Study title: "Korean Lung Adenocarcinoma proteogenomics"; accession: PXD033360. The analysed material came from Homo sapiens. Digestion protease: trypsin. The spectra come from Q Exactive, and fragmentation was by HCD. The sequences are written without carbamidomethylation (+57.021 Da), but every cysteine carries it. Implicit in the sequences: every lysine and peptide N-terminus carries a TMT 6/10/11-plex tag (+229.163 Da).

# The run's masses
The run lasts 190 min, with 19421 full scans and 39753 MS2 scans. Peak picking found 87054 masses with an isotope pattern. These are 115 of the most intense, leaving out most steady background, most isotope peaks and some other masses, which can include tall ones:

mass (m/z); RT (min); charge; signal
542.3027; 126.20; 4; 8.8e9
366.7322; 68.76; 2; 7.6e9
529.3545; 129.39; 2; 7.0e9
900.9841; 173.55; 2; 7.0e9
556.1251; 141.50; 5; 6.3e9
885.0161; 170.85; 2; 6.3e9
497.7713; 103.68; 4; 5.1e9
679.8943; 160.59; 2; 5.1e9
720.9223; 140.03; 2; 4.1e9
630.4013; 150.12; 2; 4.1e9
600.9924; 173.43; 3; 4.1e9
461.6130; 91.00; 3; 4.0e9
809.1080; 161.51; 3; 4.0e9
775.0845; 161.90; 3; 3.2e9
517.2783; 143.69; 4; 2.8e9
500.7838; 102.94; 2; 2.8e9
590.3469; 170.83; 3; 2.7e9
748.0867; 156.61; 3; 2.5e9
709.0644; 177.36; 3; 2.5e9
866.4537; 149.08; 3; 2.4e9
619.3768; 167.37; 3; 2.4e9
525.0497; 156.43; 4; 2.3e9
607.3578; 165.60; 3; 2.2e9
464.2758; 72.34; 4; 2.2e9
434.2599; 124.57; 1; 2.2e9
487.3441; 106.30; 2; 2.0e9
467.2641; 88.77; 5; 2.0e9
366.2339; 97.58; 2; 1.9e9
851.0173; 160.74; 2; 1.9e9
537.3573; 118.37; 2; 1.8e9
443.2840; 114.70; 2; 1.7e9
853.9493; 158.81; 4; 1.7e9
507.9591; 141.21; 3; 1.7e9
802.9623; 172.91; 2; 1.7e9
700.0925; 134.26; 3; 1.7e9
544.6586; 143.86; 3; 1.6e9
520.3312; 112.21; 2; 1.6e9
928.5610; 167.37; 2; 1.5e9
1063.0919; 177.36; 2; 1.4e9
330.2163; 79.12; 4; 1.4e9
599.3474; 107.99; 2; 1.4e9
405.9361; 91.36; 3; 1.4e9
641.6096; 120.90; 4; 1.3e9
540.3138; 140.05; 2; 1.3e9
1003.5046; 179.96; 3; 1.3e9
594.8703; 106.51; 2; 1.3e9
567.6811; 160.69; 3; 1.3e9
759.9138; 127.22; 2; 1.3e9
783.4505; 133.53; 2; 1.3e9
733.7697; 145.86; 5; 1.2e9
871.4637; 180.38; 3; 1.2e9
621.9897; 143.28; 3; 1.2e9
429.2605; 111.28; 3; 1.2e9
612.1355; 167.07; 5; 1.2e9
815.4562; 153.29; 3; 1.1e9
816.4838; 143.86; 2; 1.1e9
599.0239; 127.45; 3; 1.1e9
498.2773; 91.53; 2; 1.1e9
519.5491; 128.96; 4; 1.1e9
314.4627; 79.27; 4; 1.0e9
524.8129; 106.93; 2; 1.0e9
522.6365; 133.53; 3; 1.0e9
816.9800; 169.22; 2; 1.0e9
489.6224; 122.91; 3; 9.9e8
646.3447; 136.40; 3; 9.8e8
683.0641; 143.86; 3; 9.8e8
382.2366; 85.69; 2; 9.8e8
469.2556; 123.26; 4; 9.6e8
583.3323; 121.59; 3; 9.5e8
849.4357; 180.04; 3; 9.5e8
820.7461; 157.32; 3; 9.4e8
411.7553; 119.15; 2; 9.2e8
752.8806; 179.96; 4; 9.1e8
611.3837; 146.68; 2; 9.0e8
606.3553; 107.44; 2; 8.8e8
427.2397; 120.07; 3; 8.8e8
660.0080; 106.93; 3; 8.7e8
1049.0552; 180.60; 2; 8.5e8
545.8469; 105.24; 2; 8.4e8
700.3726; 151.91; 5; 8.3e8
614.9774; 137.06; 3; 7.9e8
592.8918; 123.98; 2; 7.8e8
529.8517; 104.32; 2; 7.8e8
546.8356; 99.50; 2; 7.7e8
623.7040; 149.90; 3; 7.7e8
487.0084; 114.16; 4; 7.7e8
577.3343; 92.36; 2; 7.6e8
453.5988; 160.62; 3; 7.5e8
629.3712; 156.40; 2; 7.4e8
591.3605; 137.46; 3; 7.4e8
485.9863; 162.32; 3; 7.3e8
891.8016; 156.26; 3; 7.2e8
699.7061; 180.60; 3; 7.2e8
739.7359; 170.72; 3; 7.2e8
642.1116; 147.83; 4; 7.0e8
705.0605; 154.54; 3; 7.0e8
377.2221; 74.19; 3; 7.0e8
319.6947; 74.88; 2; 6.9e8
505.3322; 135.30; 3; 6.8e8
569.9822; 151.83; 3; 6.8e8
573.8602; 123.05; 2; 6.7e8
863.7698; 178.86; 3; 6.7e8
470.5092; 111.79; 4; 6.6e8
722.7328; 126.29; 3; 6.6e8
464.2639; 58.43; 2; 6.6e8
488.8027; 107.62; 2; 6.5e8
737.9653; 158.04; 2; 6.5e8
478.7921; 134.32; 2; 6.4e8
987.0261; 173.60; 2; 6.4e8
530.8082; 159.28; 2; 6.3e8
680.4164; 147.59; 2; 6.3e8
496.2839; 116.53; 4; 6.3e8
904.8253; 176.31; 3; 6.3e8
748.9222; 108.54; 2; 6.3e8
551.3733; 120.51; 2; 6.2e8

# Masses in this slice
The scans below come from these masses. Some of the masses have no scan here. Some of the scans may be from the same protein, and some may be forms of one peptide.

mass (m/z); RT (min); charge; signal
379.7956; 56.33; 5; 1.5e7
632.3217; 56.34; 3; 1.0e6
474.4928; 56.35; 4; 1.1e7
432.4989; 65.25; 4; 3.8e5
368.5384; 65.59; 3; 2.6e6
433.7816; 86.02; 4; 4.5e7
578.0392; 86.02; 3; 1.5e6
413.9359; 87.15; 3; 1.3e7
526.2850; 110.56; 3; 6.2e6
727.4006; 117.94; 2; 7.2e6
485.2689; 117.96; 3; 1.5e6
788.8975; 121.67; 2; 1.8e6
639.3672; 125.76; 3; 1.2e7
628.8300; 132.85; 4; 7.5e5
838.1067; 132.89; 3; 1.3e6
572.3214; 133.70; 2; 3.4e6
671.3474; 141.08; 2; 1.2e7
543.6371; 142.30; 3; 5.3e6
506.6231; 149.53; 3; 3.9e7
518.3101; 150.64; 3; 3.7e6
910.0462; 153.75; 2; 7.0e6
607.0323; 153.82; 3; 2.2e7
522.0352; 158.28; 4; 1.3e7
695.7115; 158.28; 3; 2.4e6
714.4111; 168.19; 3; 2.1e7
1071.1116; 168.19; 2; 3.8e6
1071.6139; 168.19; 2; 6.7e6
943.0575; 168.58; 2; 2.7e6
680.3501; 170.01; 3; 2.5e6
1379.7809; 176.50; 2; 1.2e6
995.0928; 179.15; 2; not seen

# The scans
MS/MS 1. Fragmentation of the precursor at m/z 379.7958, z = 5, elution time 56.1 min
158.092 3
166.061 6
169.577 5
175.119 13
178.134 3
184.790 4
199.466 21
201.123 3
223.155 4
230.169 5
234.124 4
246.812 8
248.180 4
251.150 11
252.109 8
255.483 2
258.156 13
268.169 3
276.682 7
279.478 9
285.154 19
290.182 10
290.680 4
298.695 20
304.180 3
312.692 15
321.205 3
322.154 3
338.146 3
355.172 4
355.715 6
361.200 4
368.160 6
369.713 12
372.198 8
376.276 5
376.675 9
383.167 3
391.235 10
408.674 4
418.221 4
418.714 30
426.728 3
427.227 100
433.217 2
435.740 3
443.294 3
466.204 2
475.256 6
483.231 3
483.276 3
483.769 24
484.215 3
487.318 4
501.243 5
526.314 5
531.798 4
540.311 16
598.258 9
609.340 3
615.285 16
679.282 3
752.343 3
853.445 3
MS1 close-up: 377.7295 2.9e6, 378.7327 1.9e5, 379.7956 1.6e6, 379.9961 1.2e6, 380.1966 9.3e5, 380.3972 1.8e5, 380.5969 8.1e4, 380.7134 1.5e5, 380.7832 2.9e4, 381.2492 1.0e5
Proposed peptides: {"RTHNDIIHNENM[Oxidation]R": "99%"}
Labelled peaks:
- 175.119: y1+
- 322.154: y2+
- 679.282: y5+
- 408.674: y6++
- 487.318: b2+
- 312.692: b3++
- 369.713: b4++
- 246.812: b4+++
- 853.445: b5+
- 427.227: b5++
- 285.154: b5+++
- 483.769: b6++
- 540.311: b7++
- 158.092: y1-NH3+
- 258.156: y2-CH4SO+
- 372.198: y3-CH4SO+
- 501.243: y4-CH4SO+
- 615.285: y5-CH4SO+
- 752.343: y6-CH4SO+
- 376.675: y6-CH4SO++
- 304.180: b3-NH3++
- 361.200: b4-NH3++
- 418.221: b5-H2O++
- 418.714: b5-NH3++
- 475.256: b6-NH3++
- 531.798: b7-NH3++
- 223.155: int. IH-CO
- 251.150: int. IH
- 252.109: int. HN
- 230.169: intact tag

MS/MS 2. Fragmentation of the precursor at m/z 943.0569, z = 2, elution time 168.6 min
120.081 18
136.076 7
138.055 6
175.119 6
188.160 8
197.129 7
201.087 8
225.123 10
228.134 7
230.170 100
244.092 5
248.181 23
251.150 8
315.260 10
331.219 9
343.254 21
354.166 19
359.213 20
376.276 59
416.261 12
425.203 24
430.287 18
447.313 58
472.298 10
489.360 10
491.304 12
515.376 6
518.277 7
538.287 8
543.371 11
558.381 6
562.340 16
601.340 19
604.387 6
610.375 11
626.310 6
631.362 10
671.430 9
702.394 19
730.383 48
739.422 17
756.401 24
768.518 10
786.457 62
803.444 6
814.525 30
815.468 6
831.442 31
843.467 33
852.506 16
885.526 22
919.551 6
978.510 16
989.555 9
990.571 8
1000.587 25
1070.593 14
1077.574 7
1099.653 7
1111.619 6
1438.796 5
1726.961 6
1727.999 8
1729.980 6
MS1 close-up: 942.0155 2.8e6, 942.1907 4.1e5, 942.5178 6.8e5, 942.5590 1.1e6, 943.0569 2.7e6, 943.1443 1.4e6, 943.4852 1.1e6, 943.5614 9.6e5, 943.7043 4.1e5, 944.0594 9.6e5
Proposed peptides: {"LSLQDVPELVDAK": "99%"}
Labelled peaks:
- 376.276: y1+
- 447.313: y2+
- 562.340: y3+
- 1000.587: y7+
- 1099.653: y8+
- 343.254: b1+
- 430.287: b2+
- 543.371: b3+
- 671.430: b4+
- 786.457: b5+
- 885.526: b6+
- 1111.619: b8+
- 1438.796: b11+
- 315.260: a1+
- 515.376: a3+
- 230.170: intact tag

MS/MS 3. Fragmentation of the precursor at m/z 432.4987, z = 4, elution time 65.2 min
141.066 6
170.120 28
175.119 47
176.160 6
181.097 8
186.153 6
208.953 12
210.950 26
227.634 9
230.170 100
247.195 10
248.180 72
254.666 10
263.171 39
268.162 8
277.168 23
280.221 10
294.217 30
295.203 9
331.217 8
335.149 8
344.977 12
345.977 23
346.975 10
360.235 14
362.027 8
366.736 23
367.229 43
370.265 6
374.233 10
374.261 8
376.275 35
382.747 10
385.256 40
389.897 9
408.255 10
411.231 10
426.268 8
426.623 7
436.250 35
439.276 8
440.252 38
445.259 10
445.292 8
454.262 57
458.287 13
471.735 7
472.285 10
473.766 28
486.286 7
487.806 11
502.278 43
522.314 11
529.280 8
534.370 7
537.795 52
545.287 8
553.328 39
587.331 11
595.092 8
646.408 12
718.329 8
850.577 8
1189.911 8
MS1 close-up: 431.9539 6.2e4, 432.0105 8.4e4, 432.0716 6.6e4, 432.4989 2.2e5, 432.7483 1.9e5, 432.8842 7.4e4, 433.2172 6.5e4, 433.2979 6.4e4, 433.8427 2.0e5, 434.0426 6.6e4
Proposed peptides: {"HSVVAGGGGGEGRK with an M+1 precursor": "99%"}
Labelled peaks:
- 376.275: y1+
- 295.203: y3++
- 445.259: y7++
- 473.766: y8++
- 502.278: y9++
- 537.795: y10++
- 587.331: y11++
- 367.229: b1+
- 454.262: b2+
- 227.634: b2++
- 553.328: b3+
- 277.168: b3++
- 529.280: y10-NH3++
- 436.250: b2-H2O+
- 268.162: b3-H2O++
- 426.268: a2+
- 230.170: intact tag

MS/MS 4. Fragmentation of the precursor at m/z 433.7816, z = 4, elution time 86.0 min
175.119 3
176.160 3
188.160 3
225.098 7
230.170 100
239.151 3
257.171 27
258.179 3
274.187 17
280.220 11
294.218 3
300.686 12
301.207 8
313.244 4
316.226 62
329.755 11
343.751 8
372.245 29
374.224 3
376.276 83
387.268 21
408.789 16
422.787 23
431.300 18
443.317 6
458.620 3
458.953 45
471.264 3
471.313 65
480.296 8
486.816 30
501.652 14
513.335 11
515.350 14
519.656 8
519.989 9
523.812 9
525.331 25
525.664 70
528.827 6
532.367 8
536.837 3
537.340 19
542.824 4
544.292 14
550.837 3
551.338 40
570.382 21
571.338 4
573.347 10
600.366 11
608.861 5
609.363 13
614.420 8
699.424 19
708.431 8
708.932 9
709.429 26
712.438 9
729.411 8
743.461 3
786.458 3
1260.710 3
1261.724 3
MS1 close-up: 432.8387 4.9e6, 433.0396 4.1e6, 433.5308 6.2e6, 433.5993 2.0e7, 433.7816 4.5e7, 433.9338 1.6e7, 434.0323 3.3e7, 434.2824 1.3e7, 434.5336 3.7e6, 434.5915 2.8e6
Proposed peptides: {"KVSAQEVRK": "99%"}
Labelled peaks:
- 376.276: y1+
- 316.226: y3++
- 480.296: y6++
- 523.812: y7++
- 573.347: y8++
- 294.218: b1++
- 343.751: b2++
- 387.268: b3++
- 422.787: b4++
- 486.816: b5++
- 551.338: b6++
- 515.350: y2-NH3+
- 258.179: y2-NH3++
- 614.420: y3-NH3+
- 743.461: y4-NH3+
- 542.824: b6-NH3++
- 230.170: intact tag

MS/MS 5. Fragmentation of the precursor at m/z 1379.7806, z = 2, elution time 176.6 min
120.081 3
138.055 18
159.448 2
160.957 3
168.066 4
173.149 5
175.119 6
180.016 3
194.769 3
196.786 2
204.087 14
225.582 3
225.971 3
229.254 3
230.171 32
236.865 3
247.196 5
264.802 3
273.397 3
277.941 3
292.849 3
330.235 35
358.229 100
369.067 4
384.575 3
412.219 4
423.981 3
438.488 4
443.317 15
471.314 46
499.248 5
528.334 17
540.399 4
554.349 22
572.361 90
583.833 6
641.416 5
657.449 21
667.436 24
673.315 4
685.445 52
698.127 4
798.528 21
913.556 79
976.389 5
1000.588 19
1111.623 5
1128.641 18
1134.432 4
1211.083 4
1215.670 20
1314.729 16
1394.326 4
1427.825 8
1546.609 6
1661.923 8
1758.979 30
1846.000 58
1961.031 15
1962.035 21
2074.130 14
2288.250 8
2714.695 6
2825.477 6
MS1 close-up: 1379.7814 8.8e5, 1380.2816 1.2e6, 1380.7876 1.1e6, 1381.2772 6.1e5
Proposed peptides: {"QITIIDSPSFIVSPLNSSSALALR": "99%"}
Labelled peaks:
- 175.119: y1+
- 1128.641: y11+
- 1215.670: y12+
- 1314.729: y13+
- 1427.825: y14+
- 1661.923: y16+
- 1758.979: y17+
- 1846.000: y18+
- 1961.031: y19+
- 2074.130: y20+
- 2288.250: y22+
- 358.229: b1+
- 471.314: b2+
- 572.361: b3+
- 685.445: b4+
- 798.528: b5+
- 913.556: b6+
- 1000.588: b7+
- 554.349: b3-H2O+
- 667.436: b4-H2O+
- 330.235: a1+
- 443.317: a2+
- 657.449: a4+
- 412.219: int. SPLN
- 499.248: int. PLNSS
- 120.081: imm(F)
- 230.171: intact tag
- 1962.035: y19+ 13C

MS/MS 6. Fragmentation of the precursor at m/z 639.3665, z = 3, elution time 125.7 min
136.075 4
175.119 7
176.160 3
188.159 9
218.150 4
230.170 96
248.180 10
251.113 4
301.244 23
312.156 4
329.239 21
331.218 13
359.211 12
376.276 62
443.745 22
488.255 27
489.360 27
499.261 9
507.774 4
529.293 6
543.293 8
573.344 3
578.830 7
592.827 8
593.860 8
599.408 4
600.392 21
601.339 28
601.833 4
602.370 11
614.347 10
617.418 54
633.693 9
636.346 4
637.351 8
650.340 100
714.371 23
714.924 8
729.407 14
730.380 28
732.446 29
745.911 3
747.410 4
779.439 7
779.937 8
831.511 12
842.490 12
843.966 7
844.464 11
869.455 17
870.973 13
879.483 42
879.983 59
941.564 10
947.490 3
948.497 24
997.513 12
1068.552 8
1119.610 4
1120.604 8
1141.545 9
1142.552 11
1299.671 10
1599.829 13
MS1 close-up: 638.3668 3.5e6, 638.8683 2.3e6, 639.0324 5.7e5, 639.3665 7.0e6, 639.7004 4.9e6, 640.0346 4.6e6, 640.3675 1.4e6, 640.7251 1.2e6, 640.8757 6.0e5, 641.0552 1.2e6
Proposed peptides: {"EELERQAVDQIK": "99%"}
Labelled peaks:
- 376.276: y1+
- 489.360: y2+
- 617.418: y3+
- 732.446: y4+
- 831.511: y5+
- 593.860: y8++
- 714.924: y10++
- 779.439: y11++
- 359.211: b1+
- 488.255: b2+
- 601.339: b3+
- 730.380: b4+
- 443.745: b5++
- 507.774: b6++
- 543.293: b7++
- 592.827: b8++
- 1299.671: b9+
- 650.340: b9++
- 714.371: b10++
- 599.408: y3-H2O+
- 600.392: y3-NH3+
- 869.455: b5-NH3+
- 997.513: b6-NH3+
- 499.261: b6-NH3++
- 1068.552: b7-NH3+
- 331.218: a1+
- 573.344: a3+
- 633.693: p-NH3+++
- 230.170: intact tag
- 779.937: y11++ 13C
Looks chimeric with: VSQGQLVVM[Oxidation]QPEK (3+, m/z 639.70): y3+ 602.370, b5+ 729.407, b6+ 842.490, b7+ 941.564

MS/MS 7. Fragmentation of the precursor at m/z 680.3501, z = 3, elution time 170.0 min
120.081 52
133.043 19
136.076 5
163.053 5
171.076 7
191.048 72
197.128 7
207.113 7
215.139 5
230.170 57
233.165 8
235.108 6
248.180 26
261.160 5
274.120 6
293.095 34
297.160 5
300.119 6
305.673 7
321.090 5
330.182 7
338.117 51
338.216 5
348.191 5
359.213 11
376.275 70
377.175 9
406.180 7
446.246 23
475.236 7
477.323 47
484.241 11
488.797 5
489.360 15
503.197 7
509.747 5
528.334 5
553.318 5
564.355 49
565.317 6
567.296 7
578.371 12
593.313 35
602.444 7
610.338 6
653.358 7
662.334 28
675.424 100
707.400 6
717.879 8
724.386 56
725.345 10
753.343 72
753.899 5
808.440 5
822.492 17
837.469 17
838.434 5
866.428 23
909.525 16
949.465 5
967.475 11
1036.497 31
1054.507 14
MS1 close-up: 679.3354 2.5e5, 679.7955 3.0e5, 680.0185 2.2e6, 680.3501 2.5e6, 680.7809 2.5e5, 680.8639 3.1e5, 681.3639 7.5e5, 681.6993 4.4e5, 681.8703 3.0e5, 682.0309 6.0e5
Proposed peptides: {"ESFCITSFLCSTK with an M+1 precursor": "99%"}
Labelled peaks:
- 376.275: y1+
- 477.323: y2+
- 564.355: y3+
- 724.386: y4+
- 837.469: y5+
- 359.213: b1+
- 446.246: b2+
- 593.313: b3+
- 753.343: b4+
- 866.428: b5+
- 967.475: b6+
- 1054.507: b7+
- 949.465: b6-H2O+
- 1036.497: b7-H2O+
- 565.317: a3+
- 725.345: a4+
- 838.434: a5+
- 197.128: int. IT-H2O
- 207.113: int. SF-CO
- 215.139: int. IT
- 233.165: int. FL-CO
- 235.108: int. SF
- 261.160: int. FL
- 274.120: int. CI
- 330.182: int. SFL-H2O
- 348.191: int. SFL
- 120.081: imm(F)
- 133.043: imm(C(cam))
- 230.170: intact tag

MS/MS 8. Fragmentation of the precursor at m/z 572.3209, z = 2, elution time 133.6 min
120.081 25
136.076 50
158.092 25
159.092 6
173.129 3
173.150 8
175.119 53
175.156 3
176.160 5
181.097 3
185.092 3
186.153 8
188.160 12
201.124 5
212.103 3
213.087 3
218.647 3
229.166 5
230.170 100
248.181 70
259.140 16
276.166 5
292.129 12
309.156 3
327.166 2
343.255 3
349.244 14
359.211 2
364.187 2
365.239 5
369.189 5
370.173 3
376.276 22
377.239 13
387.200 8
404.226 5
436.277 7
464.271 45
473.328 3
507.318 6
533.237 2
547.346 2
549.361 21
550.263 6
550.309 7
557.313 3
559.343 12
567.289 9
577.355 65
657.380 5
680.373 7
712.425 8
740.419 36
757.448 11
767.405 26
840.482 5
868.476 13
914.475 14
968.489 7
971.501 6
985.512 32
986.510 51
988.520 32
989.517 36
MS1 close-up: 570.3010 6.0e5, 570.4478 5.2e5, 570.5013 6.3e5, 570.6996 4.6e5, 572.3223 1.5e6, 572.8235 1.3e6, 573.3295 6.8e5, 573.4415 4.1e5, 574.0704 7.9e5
Proposed peptides: {"FSLYQTR": "99%"}
Labelled peaks:
- 175.119: y1+
- 276.166: y2+
- 404.226: y3+
- 567.289: y4+
- 680.373: y5+
- 767.405: y6+
- 377.239: b1+
- 464.271: b2+
- 577.355: b3+
- 740.419: b4+
- 868.476: b5+
- 158.092: y1-NH3+
- 259.140: y2-NH3+
- 387.200: y3-NH3+
- 550.263: y4-NH3+
- 559.343: b3-H2O+
- 349.244: a1+
- 436.277: a2+
- 549.361: a3+
- 712.425: a4+
- 840.482: a5+
- 173.129: int. SL-CO
- 201.124: int. SL
- 292.129: int. YQ
- 364.187: int. SLY
- 120.081: imm(F)
- 136.076: imm(Y)
- 230.170: intact tag

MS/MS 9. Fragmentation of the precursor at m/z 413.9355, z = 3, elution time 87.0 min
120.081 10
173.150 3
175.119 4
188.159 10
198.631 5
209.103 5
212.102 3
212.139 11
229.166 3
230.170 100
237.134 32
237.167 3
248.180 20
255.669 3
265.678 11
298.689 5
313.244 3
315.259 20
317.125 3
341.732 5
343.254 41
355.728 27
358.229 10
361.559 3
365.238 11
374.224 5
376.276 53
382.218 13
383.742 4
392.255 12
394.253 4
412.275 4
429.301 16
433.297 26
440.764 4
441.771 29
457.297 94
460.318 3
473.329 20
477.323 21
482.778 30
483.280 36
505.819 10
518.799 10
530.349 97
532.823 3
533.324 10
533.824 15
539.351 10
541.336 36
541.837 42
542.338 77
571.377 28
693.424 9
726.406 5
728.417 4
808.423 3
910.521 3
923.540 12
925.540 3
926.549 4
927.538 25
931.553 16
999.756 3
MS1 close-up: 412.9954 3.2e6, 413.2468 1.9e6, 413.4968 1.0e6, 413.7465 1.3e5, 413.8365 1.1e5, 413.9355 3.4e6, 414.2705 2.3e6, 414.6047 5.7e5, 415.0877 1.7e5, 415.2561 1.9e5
Proposed peptides: {"LNPRPGK": "95%"}
Labelled peaks:
- 376.276: y1+
- 433.297: y2+
- 530.349: y3+
- 265.678: y3++
- 392.255: y5++
- 343.254: b1+
- 457.297: b2+
- 355.728: b4++
- 383.742: y5-NH3++
- 440.764: y6-NH3++
- 693.424: b4-NH3+
- 315.259: a1+
- 429.301: a2+
- 230.170: intact tag

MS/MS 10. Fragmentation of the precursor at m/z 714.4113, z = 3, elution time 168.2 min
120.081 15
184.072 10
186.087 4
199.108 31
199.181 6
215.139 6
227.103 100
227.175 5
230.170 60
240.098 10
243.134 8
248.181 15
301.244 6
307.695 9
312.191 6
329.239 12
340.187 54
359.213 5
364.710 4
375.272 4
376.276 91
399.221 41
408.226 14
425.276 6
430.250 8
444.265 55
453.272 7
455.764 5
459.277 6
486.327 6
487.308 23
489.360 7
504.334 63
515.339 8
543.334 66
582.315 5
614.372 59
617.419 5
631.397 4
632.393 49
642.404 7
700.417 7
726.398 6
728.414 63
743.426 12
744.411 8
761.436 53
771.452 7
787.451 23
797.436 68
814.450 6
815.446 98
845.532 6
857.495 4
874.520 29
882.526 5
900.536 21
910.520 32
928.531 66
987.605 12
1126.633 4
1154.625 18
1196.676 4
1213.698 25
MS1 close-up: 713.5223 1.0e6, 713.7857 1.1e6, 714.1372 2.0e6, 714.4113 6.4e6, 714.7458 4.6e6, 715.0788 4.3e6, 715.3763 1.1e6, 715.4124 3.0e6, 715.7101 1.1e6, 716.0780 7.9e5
Proposed peptides: {"VDVANSLPELLEQQK": "99%"}
Labelled peaks:
- 376.276: y1+
- 504.334: y2+
- 632.393: y3+
- 761.436: y4+
- 874.520: y5+
- 987.605: y6+
- 1213.698: y8+
- 329.239: b1+
- 444.265: b2+
- 543.334: b3+
- 614.372: b4+
- 728.414: b5+
- 815.446: b6+
- 928.531: b7+
- 1154.625: b9+
- 486.327: y2-H2O+
- 487.308: y2-NH3+
- 743.426: y4-H2O+
- 744.411: y4-NH3+
- 857.495: y5-NH3+
- 1196.676: y8-NH3+
- 797.436: b6-H2O+
- 910.520: b7-H2O+
- 301.244: a1+
- 515.339: a3+
- 700.417: a5+
- 787.451: a6+
- 900.536: a7+
- 1126.633: a9+
- 186.087: int. AN
- 199.108: int. PE-CO
- 199.181: int. LL-CO
- 215.139: int. EL-CO
- 227.103: int. PE
- 227.175: int. LL
- 243.134: int. EL
- 340.187: int. LPE
- 453.272: int. LPEL
- 582.315: int. PELLE
- 230.170: intact tag

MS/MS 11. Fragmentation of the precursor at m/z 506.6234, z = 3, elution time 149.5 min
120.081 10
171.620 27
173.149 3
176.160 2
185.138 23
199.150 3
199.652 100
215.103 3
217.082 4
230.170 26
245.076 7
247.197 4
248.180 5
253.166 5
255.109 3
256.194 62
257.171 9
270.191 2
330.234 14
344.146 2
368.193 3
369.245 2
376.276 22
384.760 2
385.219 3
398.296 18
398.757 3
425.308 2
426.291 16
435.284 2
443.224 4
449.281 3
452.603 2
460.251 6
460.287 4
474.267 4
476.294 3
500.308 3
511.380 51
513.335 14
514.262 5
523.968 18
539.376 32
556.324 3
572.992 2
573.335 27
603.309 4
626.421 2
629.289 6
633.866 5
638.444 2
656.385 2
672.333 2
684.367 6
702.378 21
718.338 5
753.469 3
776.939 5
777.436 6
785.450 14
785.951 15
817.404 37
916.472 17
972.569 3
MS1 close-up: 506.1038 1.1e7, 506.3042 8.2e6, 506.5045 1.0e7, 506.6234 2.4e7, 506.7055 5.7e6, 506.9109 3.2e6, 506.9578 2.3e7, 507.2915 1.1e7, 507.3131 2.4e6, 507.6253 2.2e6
Proposed peptides: not identified

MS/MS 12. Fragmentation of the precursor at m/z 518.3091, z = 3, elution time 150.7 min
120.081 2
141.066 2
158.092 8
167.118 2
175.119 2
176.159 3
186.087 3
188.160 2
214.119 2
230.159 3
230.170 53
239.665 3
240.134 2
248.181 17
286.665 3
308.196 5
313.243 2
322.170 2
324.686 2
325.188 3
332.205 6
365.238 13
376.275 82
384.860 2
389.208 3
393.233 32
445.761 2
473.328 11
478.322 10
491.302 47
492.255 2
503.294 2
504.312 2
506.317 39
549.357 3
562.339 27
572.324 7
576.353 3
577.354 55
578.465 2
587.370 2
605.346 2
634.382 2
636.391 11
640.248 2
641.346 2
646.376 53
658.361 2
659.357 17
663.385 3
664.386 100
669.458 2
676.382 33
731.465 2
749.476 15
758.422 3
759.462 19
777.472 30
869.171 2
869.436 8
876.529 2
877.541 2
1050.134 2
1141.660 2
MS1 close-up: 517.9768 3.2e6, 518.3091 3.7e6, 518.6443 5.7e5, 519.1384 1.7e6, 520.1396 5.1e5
Proposed peptides: {"YIASLVNADK with an M+1 precursor": "99%"}
Labelled peaks:
- 376.275: y1+
- 491.302: y2+
- 562.339: y3+
- 676.382: y4+
- 393.233: b1+
- 506.317: b2+
- 577.354: b3+
- 664.386: b4+
- 777.472: b5+
- 659.357: y4-NH3+
- 758.422: y5-NH3+
- 646.376: b4-H2O+
- 759.462: b5-H2O+
- 365.238: a1+
- 478.322: a2+
- 549.357: a3+
- 636.391: a4+
- 749.476: a5+
- 158.092: int. NA-CO
- 186.087: int. NA
- 214.119: int. VN
- 230.170: intact tag

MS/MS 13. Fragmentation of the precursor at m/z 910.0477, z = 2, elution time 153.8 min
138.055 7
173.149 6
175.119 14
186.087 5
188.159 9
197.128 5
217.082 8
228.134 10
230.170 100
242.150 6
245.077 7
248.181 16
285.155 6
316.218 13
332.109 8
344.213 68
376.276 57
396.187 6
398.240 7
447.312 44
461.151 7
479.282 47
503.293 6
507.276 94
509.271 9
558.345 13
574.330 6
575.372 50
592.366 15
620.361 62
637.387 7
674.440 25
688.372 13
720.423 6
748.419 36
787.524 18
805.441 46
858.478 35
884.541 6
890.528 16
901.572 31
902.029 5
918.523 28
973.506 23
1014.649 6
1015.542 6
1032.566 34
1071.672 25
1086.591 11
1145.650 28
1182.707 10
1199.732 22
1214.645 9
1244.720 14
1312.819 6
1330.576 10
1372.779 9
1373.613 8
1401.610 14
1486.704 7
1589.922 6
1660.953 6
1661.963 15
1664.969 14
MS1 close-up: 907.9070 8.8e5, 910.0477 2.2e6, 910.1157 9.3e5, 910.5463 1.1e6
Proposed peptides: {"NYIQGINLVQAK": "99%"}
Labelled peaks:
- 376.276: y1+
- 447.312: y2+
- 575.372: y3+
- 674.440: y4+
- 787.524: y5+
- 901.572: y6+
- 1014.649: y7+
- 1071.672: y8+
- 1199.732: y9+
- 1312.819: y10+
- 344.213: b1+
- 507.276: b2+
- 620.361: b3+
- 748.419: b4+
- 805.441: b5+
- 918.523: b6+
- 1032.566: b7+
- 1145.650: b8+
- 1244.720: b9+
- 1372.779: b10+
- 558.345: y3-NH3+
- 884.541: y6-NH3+
- 1182.707: y9-NH3+
- 1015.542: b7-NH3+
- 316.218: a1+
- 479.282: a2+
- 592.366: a3+
- 720.423: a4+
- 890.528: a6+
- 186.087: int. QG
- 228.134: int. IN
- 242.150: int. IQ
- 285.155: int. GIN
- 398.240: int. GINL
- 230.170: intact tag

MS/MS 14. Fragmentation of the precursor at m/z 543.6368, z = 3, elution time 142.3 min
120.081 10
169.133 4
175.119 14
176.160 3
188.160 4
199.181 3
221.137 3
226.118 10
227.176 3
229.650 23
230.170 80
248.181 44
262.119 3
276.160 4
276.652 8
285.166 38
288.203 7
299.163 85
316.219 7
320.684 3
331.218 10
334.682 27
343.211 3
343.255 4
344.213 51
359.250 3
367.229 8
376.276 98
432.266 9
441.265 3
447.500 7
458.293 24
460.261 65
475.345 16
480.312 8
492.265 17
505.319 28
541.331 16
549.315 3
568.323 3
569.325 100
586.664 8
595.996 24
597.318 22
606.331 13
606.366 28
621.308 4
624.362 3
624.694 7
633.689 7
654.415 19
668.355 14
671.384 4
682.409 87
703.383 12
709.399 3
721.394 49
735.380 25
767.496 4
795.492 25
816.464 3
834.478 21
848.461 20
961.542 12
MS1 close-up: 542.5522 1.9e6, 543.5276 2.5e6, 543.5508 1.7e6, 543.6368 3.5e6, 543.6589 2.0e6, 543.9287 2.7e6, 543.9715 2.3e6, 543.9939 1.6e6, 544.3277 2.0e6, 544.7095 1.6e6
Proposed peptides: {"TEHALLEGFNIR": "99%"}
Labelled peaks:
- 175.119: y1+
- 288.203: y2+
- 549.315: y4+
- 606.331: y5+
- 735.380: y6+
- 848.461: y7+
- 961.542: y8+
- 331.218: b1+
- 460.261: b2+
- 597.318: b3+
- 299.163: b3++
- 668.355: b4+
- 334.682: b4++
- 432.266: a2+
- 569.325: a3+
- 120.081: imm(F)
- 230.170: intact tag

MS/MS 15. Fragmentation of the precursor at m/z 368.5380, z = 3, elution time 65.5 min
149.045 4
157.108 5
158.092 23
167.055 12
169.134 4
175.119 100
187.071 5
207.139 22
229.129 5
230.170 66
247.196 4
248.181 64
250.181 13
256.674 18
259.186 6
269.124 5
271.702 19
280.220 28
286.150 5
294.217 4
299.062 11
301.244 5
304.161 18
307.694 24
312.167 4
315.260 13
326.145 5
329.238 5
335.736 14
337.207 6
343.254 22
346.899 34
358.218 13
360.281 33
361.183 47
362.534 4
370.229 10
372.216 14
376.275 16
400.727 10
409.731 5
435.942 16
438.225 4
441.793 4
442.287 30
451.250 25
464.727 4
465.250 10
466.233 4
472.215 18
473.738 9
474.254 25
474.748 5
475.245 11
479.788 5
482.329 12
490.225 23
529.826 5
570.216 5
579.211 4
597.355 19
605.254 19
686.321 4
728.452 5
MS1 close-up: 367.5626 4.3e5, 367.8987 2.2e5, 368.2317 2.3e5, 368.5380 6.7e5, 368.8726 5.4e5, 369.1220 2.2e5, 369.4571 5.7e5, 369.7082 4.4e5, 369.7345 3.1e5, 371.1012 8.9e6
Proposed peptides: {"LRDEGER": "99%"}
Labelled peaks:
- 175.119: y1+
- 304.161: y2+
- 361.183: y3+
- 490.225: y4+
- 605.254: y5+
- 343.254: b1+
- 250.181: b2++
- 307.694: b3++
- 372.216: b4++
- 400.727: b5++
- 465.250: b6++
- 157.108: y1-H2O+
- 158.092: y1-NH3+
- 286.150: y2-H2O+
- 472.215: y4-H2O+
- 482.329: b2-NH3+
- 597.355: b3-NH3+
- 315.260: a1+
- 362.534: p-H2O+++
- 230.170: intact tag

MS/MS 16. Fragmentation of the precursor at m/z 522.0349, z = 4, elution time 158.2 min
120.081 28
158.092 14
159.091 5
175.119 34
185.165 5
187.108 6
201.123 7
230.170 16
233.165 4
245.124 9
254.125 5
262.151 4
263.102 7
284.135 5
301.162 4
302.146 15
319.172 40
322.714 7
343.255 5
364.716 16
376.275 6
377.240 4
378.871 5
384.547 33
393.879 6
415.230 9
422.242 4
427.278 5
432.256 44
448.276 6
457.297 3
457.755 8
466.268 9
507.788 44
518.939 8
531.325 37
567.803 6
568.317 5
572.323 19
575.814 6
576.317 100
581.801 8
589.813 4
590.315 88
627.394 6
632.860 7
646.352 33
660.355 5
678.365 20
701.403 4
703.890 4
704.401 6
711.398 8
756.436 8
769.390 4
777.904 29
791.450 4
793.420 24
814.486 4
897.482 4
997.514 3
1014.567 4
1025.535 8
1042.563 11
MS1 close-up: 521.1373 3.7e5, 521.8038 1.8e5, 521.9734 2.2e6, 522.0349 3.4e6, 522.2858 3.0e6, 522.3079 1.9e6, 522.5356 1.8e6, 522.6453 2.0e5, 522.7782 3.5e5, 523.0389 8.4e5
Proposed peptides: {"INDRWQHLFDVIGSR": "99%"}
Labelled peaks:
- 175.119: y1+
- 262.151: y2+
- 319.172: y3+
- 432.256: y4+
- 531.325: y5+
- 646.352: y6+
- 793.420: y7+
- 343.255: b1+
- 457.297: b2+
- 572.323: b3+
- 364.716: b4++
- 457.755: b5++
- 1042.563: b6+
- 590.315: b7++
- 393.879: b7+++
- 777.904: b10++
- 518.939: b10+++
- 158.092: y1-NH3+
- 245.124: y2-NH3+
- 301.162: y3-H2O+
- 302.146: y3-NH3+
- 415.230: y4-NH3+
- 711.398: b4-NH3+
- 897.482: b5-NH3+
- 1025.535: b6-NH3+
- 581.801: b7-NH3++
- 769.390: b10-NH3++
- 1014.567: a6+
- 263.102: int. FD
- 120.081: imm(F)
- 159.091: imm(W)
- 230.170: intact tag

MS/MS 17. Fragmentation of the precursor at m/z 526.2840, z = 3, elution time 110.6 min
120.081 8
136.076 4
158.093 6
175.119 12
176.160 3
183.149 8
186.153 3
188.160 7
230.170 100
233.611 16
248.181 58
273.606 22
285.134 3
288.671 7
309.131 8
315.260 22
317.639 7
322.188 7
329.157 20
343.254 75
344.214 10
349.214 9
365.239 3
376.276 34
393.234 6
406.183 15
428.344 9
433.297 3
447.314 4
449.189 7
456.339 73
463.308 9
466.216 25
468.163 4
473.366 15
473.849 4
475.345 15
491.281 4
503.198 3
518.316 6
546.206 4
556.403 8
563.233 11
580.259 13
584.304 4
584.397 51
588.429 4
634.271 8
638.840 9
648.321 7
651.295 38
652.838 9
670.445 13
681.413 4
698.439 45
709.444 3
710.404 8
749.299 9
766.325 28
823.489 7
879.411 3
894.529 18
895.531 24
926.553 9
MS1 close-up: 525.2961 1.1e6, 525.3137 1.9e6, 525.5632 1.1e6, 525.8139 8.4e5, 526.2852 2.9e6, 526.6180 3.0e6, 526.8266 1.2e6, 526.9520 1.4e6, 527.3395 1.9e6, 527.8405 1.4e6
Proposed peptides: {"LIQNLDANHD[Dehydrated]GR": "85%"}
Labelled peaks:
- 175.119: y1+
- 329.157: y3+
- 466.216: y4+
- 233.611: y4++
- 580.259: y5+
- 651.295: y6+
- 766.325: y7+
- 879.411: y8+
- 343.254: b1+
- 456.339: b2+
- 584.397: b3+
- 698.439: b4+
- 926.553: b6+
- 158.093: y1-NH3+
- 449.189: y4-NH3+
- 563.233: y5-NH3+
- 634.271: y6-NH3+
- 317.639: y6-NH3++
- 749.299: y7-NH3+
- 681.413: b4-NH3+
- 315.260: a1+
- 428.344: a2+
- 556.403: a3+
- 670.445: a4+
- 230.170: intact tag

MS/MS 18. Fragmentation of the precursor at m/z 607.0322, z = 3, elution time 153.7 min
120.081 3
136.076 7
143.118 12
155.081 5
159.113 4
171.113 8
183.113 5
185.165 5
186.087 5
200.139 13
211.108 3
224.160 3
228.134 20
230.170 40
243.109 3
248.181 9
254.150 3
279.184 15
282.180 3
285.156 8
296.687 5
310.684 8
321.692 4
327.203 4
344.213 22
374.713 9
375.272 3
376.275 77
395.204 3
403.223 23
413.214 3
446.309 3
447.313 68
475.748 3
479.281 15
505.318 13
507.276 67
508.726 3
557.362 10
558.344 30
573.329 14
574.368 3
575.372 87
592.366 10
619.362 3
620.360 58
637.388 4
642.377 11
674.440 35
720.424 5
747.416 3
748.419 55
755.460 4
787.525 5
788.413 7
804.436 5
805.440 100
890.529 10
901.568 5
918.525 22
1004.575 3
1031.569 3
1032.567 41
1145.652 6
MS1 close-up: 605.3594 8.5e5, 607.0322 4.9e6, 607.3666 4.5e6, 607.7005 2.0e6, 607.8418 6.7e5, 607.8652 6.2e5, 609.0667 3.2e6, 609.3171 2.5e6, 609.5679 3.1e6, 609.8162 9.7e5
The same neutral mass as scan 13, in a different charge state and at about the same time. Shared peaks include scan 13's b7+, b8+, y1+, y2+, y3+, y4+, y5+ and y6+.
Proposed peptides: {"NYIQGINLVQAK": "99%"}
Labelled peaks:
- 376.275: y1+
- 447.313: y2+
- 224.160: y2++
- 575.372: y3+
- 674.440: y4+
- 787.525: y5+
- 901.568: y6+
- 344.213: b1+
- 507.276: b2+
- 620.360: b3+
- 748.419: b4+
- 805.440: b5+
- 918.525: b6+
- 1032.567: b7+
- 1145.652: b8+
- 557.362: y3-H2O+
- 558.344: y3-NH3+
- 788.413: b5-NH3+
- 479.281: a2+
- 592.366: a3+
- 720.424: a4+
- 890.529: a6+
- 1004.575: a7+
- 143.118: int. GI-CO
- 171.113: int. GI
- 186.087: int. QG
- 200.139: int. IN-CO
- 228.134: int. IN
- 285.156: int. GIN
- 327.203: int. NLV
- 413.214: int. QGIN
- 136.076: imm(Y)
- 230.170: intact tag

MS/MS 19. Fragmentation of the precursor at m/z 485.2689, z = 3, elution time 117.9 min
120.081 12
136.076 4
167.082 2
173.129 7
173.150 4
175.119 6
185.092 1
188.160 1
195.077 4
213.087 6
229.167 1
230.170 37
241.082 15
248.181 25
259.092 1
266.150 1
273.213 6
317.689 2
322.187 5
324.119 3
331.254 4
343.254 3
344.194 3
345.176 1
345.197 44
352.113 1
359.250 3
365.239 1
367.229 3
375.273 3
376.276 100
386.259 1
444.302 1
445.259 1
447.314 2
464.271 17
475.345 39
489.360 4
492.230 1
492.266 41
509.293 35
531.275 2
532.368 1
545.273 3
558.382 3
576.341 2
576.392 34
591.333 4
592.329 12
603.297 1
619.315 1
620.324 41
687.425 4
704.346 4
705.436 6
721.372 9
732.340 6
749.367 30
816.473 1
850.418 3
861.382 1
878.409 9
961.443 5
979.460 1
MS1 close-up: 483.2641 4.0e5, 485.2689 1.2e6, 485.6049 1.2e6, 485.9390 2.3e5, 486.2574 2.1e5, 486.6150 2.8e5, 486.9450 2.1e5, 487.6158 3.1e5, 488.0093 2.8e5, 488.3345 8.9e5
Proposed peptides: {"DFQEETVK": "99%"}
Labelled peaks:
- 376.276: y1+
- 475.345: y2+
- 576.392: y3+
- 705.436: y4+
- 345.197: b1+
- 492.266: b2+
- 620.324: b3+
- 749.367: b4+
- 878.409: b5+
- 979.460: b6+
- 359.250: y1-NH3+
- 558.382: y3-H2O+
- 687.425: y4-H2O+
- 816.473: y5-H2O+
- 603.297: b3-NH3+
- 732.340: b4-NH3+
- 861.382: b5-NH3+
- 961.443: b6-H2O+
- 464.271: a2+
- 592.329: a3+
- 721.372: a4+
- 850.418: a5+
- 241.082: int. EE-H2O
- 259.092: int. EE
- 120.081: imm(F)
- 230.170: intact tag

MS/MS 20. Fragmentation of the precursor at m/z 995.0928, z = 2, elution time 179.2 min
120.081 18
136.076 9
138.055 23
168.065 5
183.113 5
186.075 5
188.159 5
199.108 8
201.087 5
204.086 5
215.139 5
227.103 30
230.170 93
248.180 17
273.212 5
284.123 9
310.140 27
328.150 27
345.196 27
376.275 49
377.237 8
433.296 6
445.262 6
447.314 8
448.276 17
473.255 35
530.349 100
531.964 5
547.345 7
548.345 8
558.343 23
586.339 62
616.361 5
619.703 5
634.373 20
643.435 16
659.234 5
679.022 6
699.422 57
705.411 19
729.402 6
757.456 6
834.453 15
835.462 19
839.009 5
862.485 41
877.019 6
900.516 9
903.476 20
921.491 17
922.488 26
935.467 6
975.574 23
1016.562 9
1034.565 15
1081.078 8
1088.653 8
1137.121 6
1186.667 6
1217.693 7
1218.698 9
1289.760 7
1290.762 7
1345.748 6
Proposed peptides: {"DQLIYLLEQLPGK with an M+1 precursor": "99%"}
Labelled peaks:
- 376.275: y1+
- 433.296: y2+
- 530.349: y3+
- 643.435: y4+
- 1289.760: y9+
- 345.196: b1+
- 473.255: b2+
- 586.339: b3+
- 699.422: b4+
- 862.485: b5+
- 975.574: b6+
- 1088.653: b7+
- 1217.693: b8+
- 1345.748: b9+
- 445.262: a2+
- 558.343: a3+
- 136.076: imm(Y)
- 230.170: intact tag
- 1218.698: b8+ 13C
- 1290.762: y9+ 13C

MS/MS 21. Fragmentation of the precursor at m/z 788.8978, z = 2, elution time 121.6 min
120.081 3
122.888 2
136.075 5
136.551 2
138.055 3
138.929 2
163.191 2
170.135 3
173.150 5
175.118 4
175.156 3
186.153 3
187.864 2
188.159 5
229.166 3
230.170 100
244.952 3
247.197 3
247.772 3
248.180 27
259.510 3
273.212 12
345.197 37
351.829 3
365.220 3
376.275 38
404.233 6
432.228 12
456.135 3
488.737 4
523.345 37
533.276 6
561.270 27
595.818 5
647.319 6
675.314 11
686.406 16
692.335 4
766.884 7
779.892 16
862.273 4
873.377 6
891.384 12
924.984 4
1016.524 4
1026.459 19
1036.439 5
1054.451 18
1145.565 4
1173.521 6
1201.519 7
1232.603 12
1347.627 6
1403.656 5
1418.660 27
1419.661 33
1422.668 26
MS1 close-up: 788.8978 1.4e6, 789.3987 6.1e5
Proposed peptides: {"DSENDTYFK": "99%"}
Labelled peaks:
- 376.275: y1+
- 523.345: y2+
- 686.406: y3+
- 1016.524: y6+
- 1145.565: y7+
- 1232.603: y8+
- 345.197: b1+
- 432.228: b2+
- 561.270: b3+
- 675.314: b4+
- 891.384: b6+
- 1054.451: b7+
- 1201.519: b8+
- 873.377: b6-H2O+
- 1036.439: b7-H2O+
- 404.233: a2+
- 533.276: a3+
- 647.319: a4+
- 1026.459: a7+
- 1173.521: a8+
- 779.892: p-H2O++
- 120.081: imm(F)
- 136.075: imm(Y)
- 230.170: intact tag

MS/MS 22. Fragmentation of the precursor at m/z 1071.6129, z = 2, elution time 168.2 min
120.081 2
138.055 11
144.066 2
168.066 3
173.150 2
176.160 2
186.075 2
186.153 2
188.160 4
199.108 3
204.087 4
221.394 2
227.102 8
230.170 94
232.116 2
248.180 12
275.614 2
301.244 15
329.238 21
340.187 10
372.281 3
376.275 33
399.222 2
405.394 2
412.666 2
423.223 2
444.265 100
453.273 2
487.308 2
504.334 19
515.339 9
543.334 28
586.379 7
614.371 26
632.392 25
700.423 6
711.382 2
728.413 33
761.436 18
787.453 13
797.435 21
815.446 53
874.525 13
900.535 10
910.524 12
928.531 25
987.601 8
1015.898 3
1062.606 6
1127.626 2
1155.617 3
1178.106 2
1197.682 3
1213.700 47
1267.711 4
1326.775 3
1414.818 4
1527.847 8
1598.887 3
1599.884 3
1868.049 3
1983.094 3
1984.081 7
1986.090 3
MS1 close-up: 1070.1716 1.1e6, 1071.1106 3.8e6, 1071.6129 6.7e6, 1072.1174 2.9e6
Proposed peptides: {"VDVANSLPELLEQQK with an M+1 precursor": "99%"}
Labelled peaks:
- 376.275: y1+
- 504.334: y2+
- 632.392: y3+
- 761.436: y4+
- 874.525: y5+
- 987.601: y6+
- 1213.700: y8+
- 1326.775: y9+
- 1527.847: y11+
- 1598.887: y12+
- 329.238: b1+
- 444.265: b2+
- 543.334: b3+
- 614.371: b4+
- 728.413: b5+
- 815.446: b6+
- 928.531: b7+
- 1267.711: b10+
- 487.308: y2-NH3+
- 711.382: b5-NH3+
- 797.435: b6-H2O+
- 910.524: b7-H2O+
- 301.244: a1+
- 515.339: a3+
- 586.379: a4+
- 700.423: a5+
- 787.453: a6+
- 900.535: a7+
- 1062.606: p-NH3++
- 199.108: int. PE-CO
- 227.102: int. PE
- 340.187: int. LPE
- 453.273: int. LPEL
- 230.170: intact tag
- 1599.884: y12+ 13C

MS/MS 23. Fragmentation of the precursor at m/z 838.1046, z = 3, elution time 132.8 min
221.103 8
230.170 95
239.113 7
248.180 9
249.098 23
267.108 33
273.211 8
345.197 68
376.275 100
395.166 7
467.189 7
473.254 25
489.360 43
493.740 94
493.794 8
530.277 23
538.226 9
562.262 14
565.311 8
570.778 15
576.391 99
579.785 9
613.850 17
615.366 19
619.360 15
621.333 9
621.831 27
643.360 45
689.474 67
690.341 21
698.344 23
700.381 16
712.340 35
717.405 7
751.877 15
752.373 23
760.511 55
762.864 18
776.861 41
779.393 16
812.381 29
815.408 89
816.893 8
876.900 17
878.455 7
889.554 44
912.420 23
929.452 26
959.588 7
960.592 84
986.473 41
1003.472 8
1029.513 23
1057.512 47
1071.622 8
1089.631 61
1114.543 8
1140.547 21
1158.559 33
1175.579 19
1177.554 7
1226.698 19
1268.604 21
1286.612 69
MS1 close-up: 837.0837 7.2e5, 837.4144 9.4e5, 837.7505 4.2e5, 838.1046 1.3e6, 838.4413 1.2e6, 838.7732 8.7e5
Proposed peptides: {"DQGLGDNGATQHEAEALSLK": "99%"}
Labelled peaks:
- 376.275: y1+
- 489.360: y2+
- 576.391: y3+
- 689.474: y4+
- 760.511: y5+
- 889.554: y6+
- 960.592: y7+
- 1089.631: y8+
- 1226.698: y9+
- 613.850: y9++
- 345.197: b1+
- 473.254: b2+
- 530.277: b3+
- 643.360: b4+
- 700.381: b5+
- 815.408: b6+
- 929.452: b7+
- 986.473: b8+
- 1057.512: b9+
- 1158.559: b10+
- 1286.612: b11+
- 712.340: b12++
- 776.861: b13++
- 812.381: b14++
- 876.900: b15++
- 912.420: b16++
- 1071.622: y8-H2O+
- 1140.547: b10-H2O+
- 1268.604: b11-H2O+
- 1003.472: b18-H2O++
- 615.366: a4+
- 1029.513: a9+
- 239.113: int. HE-CO
- 249.098: int. HE-H2O
- 267.108: int. HE
- 395.166: int. QHE
- 467.189: int. HEAE
- 230.170: intact tag

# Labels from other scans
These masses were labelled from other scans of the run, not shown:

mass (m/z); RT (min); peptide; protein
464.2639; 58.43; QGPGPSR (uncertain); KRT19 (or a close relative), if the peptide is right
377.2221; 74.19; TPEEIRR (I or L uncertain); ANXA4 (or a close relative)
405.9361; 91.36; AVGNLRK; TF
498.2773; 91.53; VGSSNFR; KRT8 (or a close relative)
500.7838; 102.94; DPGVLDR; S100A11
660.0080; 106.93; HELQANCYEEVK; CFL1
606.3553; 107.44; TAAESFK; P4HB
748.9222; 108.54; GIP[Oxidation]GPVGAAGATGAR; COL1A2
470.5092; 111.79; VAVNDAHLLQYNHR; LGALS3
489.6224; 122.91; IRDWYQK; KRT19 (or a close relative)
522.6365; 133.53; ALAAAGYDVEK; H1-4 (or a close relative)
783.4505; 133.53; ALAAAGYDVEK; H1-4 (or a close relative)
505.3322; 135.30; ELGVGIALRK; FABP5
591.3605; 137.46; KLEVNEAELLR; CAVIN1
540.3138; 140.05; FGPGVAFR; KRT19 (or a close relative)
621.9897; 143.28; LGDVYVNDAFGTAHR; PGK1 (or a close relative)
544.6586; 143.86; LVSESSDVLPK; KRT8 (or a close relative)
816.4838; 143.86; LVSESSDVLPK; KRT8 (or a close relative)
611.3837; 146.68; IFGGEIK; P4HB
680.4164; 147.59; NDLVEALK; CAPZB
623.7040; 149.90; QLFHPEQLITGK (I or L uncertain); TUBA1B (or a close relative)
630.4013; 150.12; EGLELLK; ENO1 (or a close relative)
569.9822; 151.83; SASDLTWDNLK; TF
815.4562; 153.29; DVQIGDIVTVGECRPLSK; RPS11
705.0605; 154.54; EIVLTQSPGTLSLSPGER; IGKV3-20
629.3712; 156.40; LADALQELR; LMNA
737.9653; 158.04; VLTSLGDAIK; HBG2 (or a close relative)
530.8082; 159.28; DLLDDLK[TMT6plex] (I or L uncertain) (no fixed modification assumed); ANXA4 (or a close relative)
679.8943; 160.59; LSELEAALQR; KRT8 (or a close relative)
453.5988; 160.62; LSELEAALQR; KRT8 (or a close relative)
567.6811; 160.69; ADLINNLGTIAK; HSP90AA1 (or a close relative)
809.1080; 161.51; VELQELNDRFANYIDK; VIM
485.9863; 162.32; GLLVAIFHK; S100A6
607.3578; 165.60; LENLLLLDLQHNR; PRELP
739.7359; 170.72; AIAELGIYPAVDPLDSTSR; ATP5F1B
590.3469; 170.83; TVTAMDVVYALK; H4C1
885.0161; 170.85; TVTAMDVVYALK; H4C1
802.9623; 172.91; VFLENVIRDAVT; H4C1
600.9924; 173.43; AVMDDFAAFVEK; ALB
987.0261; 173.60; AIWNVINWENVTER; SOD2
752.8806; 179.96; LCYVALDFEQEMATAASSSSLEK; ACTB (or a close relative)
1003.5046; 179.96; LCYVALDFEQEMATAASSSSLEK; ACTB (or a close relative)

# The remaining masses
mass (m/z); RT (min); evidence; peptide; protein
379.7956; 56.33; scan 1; RTHNDIIHNENM[Oxidation]R; EZR
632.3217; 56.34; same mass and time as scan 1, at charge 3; RTHNDIIHNENM[Oxidation]R; EZR
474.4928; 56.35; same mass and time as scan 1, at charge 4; RTHNDIIHNENM[Oxidation]R; EZR
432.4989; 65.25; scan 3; HSVVAGGGGGEGRK with an M+1 precursor; LARP1
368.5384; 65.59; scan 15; LRDEGER; SYNE2
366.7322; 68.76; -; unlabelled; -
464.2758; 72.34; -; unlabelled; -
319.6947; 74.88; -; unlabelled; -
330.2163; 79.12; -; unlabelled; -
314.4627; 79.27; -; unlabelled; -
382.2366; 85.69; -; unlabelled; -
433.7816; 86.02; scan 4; KVSAQEVRK; EZR
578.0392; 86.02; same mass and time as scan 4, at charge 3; KVSAQEVRK; EZR
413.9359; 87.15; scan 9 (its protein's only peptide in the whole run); LNPRPGK; CRYBG1 (rests on one peptide)
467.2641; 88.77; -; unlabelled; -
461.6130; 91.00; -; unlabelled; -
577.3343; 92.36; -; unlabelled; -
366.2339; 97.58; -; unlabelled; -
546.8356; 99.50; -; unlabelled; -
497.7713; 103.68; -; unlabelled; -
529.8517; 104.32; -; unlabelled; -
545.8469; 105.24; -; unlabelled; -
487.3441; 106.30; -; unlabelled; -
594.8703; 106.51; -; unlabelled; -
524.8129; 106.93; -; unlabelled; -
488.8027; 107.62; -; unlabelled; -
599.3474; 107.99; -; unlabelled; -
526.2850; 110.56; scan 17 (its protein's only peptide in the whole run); LIQNLDANHD[Dehydrated]GR; S100A16 (rests on one peptide)
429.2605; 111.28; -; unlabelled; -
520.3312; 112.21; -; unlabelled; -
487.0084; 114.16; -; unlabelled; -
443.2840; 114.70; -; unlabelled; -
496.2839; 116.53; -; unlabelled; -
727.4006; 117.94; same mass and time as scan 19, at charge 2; DFQEETVK; LARP1
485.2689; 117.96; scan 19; DFQEETVK; LARP1
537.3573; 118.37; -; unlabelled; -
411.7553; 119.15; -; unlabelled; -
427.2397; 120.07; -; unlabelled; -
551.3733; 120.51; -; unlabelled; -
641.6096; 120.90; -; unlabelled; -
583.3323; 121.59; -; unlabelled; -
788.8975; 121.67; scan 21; DSENDTYFK; SYNE2
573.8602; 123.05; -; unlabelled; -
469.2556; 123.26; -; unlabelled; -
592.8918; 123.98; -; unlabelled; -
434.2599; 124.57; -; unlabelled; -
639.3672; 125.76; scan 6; EELERQAVDQIK; EZR
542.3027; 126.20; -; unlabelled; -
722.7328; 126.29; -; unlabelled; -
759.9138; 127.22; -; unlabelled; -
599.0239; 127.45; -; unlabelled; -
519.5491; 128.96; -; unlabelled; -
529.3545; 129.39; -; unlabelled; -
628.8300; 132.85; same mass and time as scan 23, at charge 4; DQGLGDNGATQHEAEALSLK; SYNE2
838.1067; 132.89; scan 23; DQGLGDNGATQHEAEALSLK; SYNE2
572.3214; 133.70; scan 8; FSLYQTR; SYNE2
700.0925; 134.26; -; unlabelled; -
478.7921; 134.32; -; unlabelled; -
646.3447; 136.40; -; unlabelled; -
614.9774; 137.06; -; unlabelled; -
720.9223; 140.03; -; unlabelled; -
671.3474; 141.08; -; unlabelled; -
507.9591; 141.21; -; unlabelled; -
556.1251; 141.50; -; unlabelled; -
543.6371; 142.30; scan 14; TEHALLEGFNIR; VPS33B
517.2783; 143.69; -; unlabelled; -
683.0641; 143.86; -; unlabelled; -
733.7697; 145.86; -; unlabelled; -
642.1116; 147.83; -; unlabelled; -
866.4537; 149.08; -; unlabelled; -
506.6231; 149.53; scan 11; unlabelled; -
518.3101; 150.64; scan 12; YIASLVNADK with an M+1 precursor; VPS33B
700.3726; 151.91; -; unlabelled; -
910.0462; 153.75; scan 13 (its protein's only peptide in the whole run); NYIQGINLVQAK; MRPL12 (rests on one peptide)
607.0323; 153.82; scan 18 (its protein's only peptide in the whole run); NYIQGINLVQAK; MRPL12 (rests on one peptide)
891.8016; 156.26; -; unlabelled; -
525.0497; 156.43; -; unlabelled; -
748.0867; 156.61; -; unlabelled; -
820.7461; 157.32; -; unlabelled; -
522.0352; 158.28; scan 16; INDRWQHLFDVIGSR; SYNE2
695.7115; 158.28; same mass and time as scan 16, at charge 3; INDRWQHLFDVIGSR; SYNE2
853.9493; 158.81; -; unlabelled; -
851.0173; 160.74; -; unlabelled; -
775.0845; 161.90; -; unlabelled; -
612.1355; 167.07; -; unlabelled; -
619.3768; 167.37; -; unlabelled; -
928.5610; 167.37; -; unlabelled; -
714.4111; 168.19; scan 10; VDVANSLPELLEQQK; SYNE2
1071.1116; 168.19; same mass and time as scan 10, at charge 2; VDVANSLPELLEQQK; SYNE2
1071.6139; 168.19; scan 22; VDVANSLPELLEQQK with an M+1 precursor; SYNE2
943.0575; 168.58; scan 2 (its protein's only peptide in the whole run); LSLQDVPELVDAK; RFLNB (rests on one peptide)
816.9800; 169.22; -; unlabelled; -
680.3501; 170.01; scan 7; ESFCITSFLCSTK with an M+1 precursor; DOCK4
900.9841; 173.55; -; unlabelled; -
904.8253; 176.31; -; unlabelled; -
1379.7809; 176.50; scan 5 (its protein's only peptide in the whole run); QITIIDSPSFIVSPLNSSSALALR; GNL3 (rests on one peptide)
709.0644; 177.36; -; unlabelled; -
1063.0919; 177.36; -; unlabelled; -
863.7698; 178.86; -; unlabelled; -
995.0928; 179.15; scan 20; DQLIYLLEQLPGK with an M+1 precursor; VPS33B
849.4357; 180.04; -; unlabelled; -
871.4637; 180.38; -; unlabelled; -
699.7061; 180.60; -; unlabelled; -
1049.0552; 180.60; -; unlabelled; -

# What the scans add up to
- Scans 1, 4 and 6: 3 peptides of Ezrin (EZR, P15311). These scans cover residues 64-72, 401-412 and 547-559 of its 586 residues.
- Scans 3 and 19: 2 peptides of La-related protein 1 (LARP1, Q6PKG0). These scans cover residues 973-980 and 1039-1052 of its 1096 residues.
- Scans 8, 10, 15, 16, 21, 22 and 23: 6 peptides of Nesprin-2 (SYNE2, Q8WXH0). These scans cover residues 319-327, 4299-4318, 4692-4698, 5618-5632, 5732-5738 and 5999-6013 of its 6885 residues.
- Scans 12, 14 and 20: 3 peptides of Vacuolar protein sorting-associated protein 33B (VPS33B, Q9H267). These scans cover residues 24-36, 94-103 and 366-377 of its 617 residues.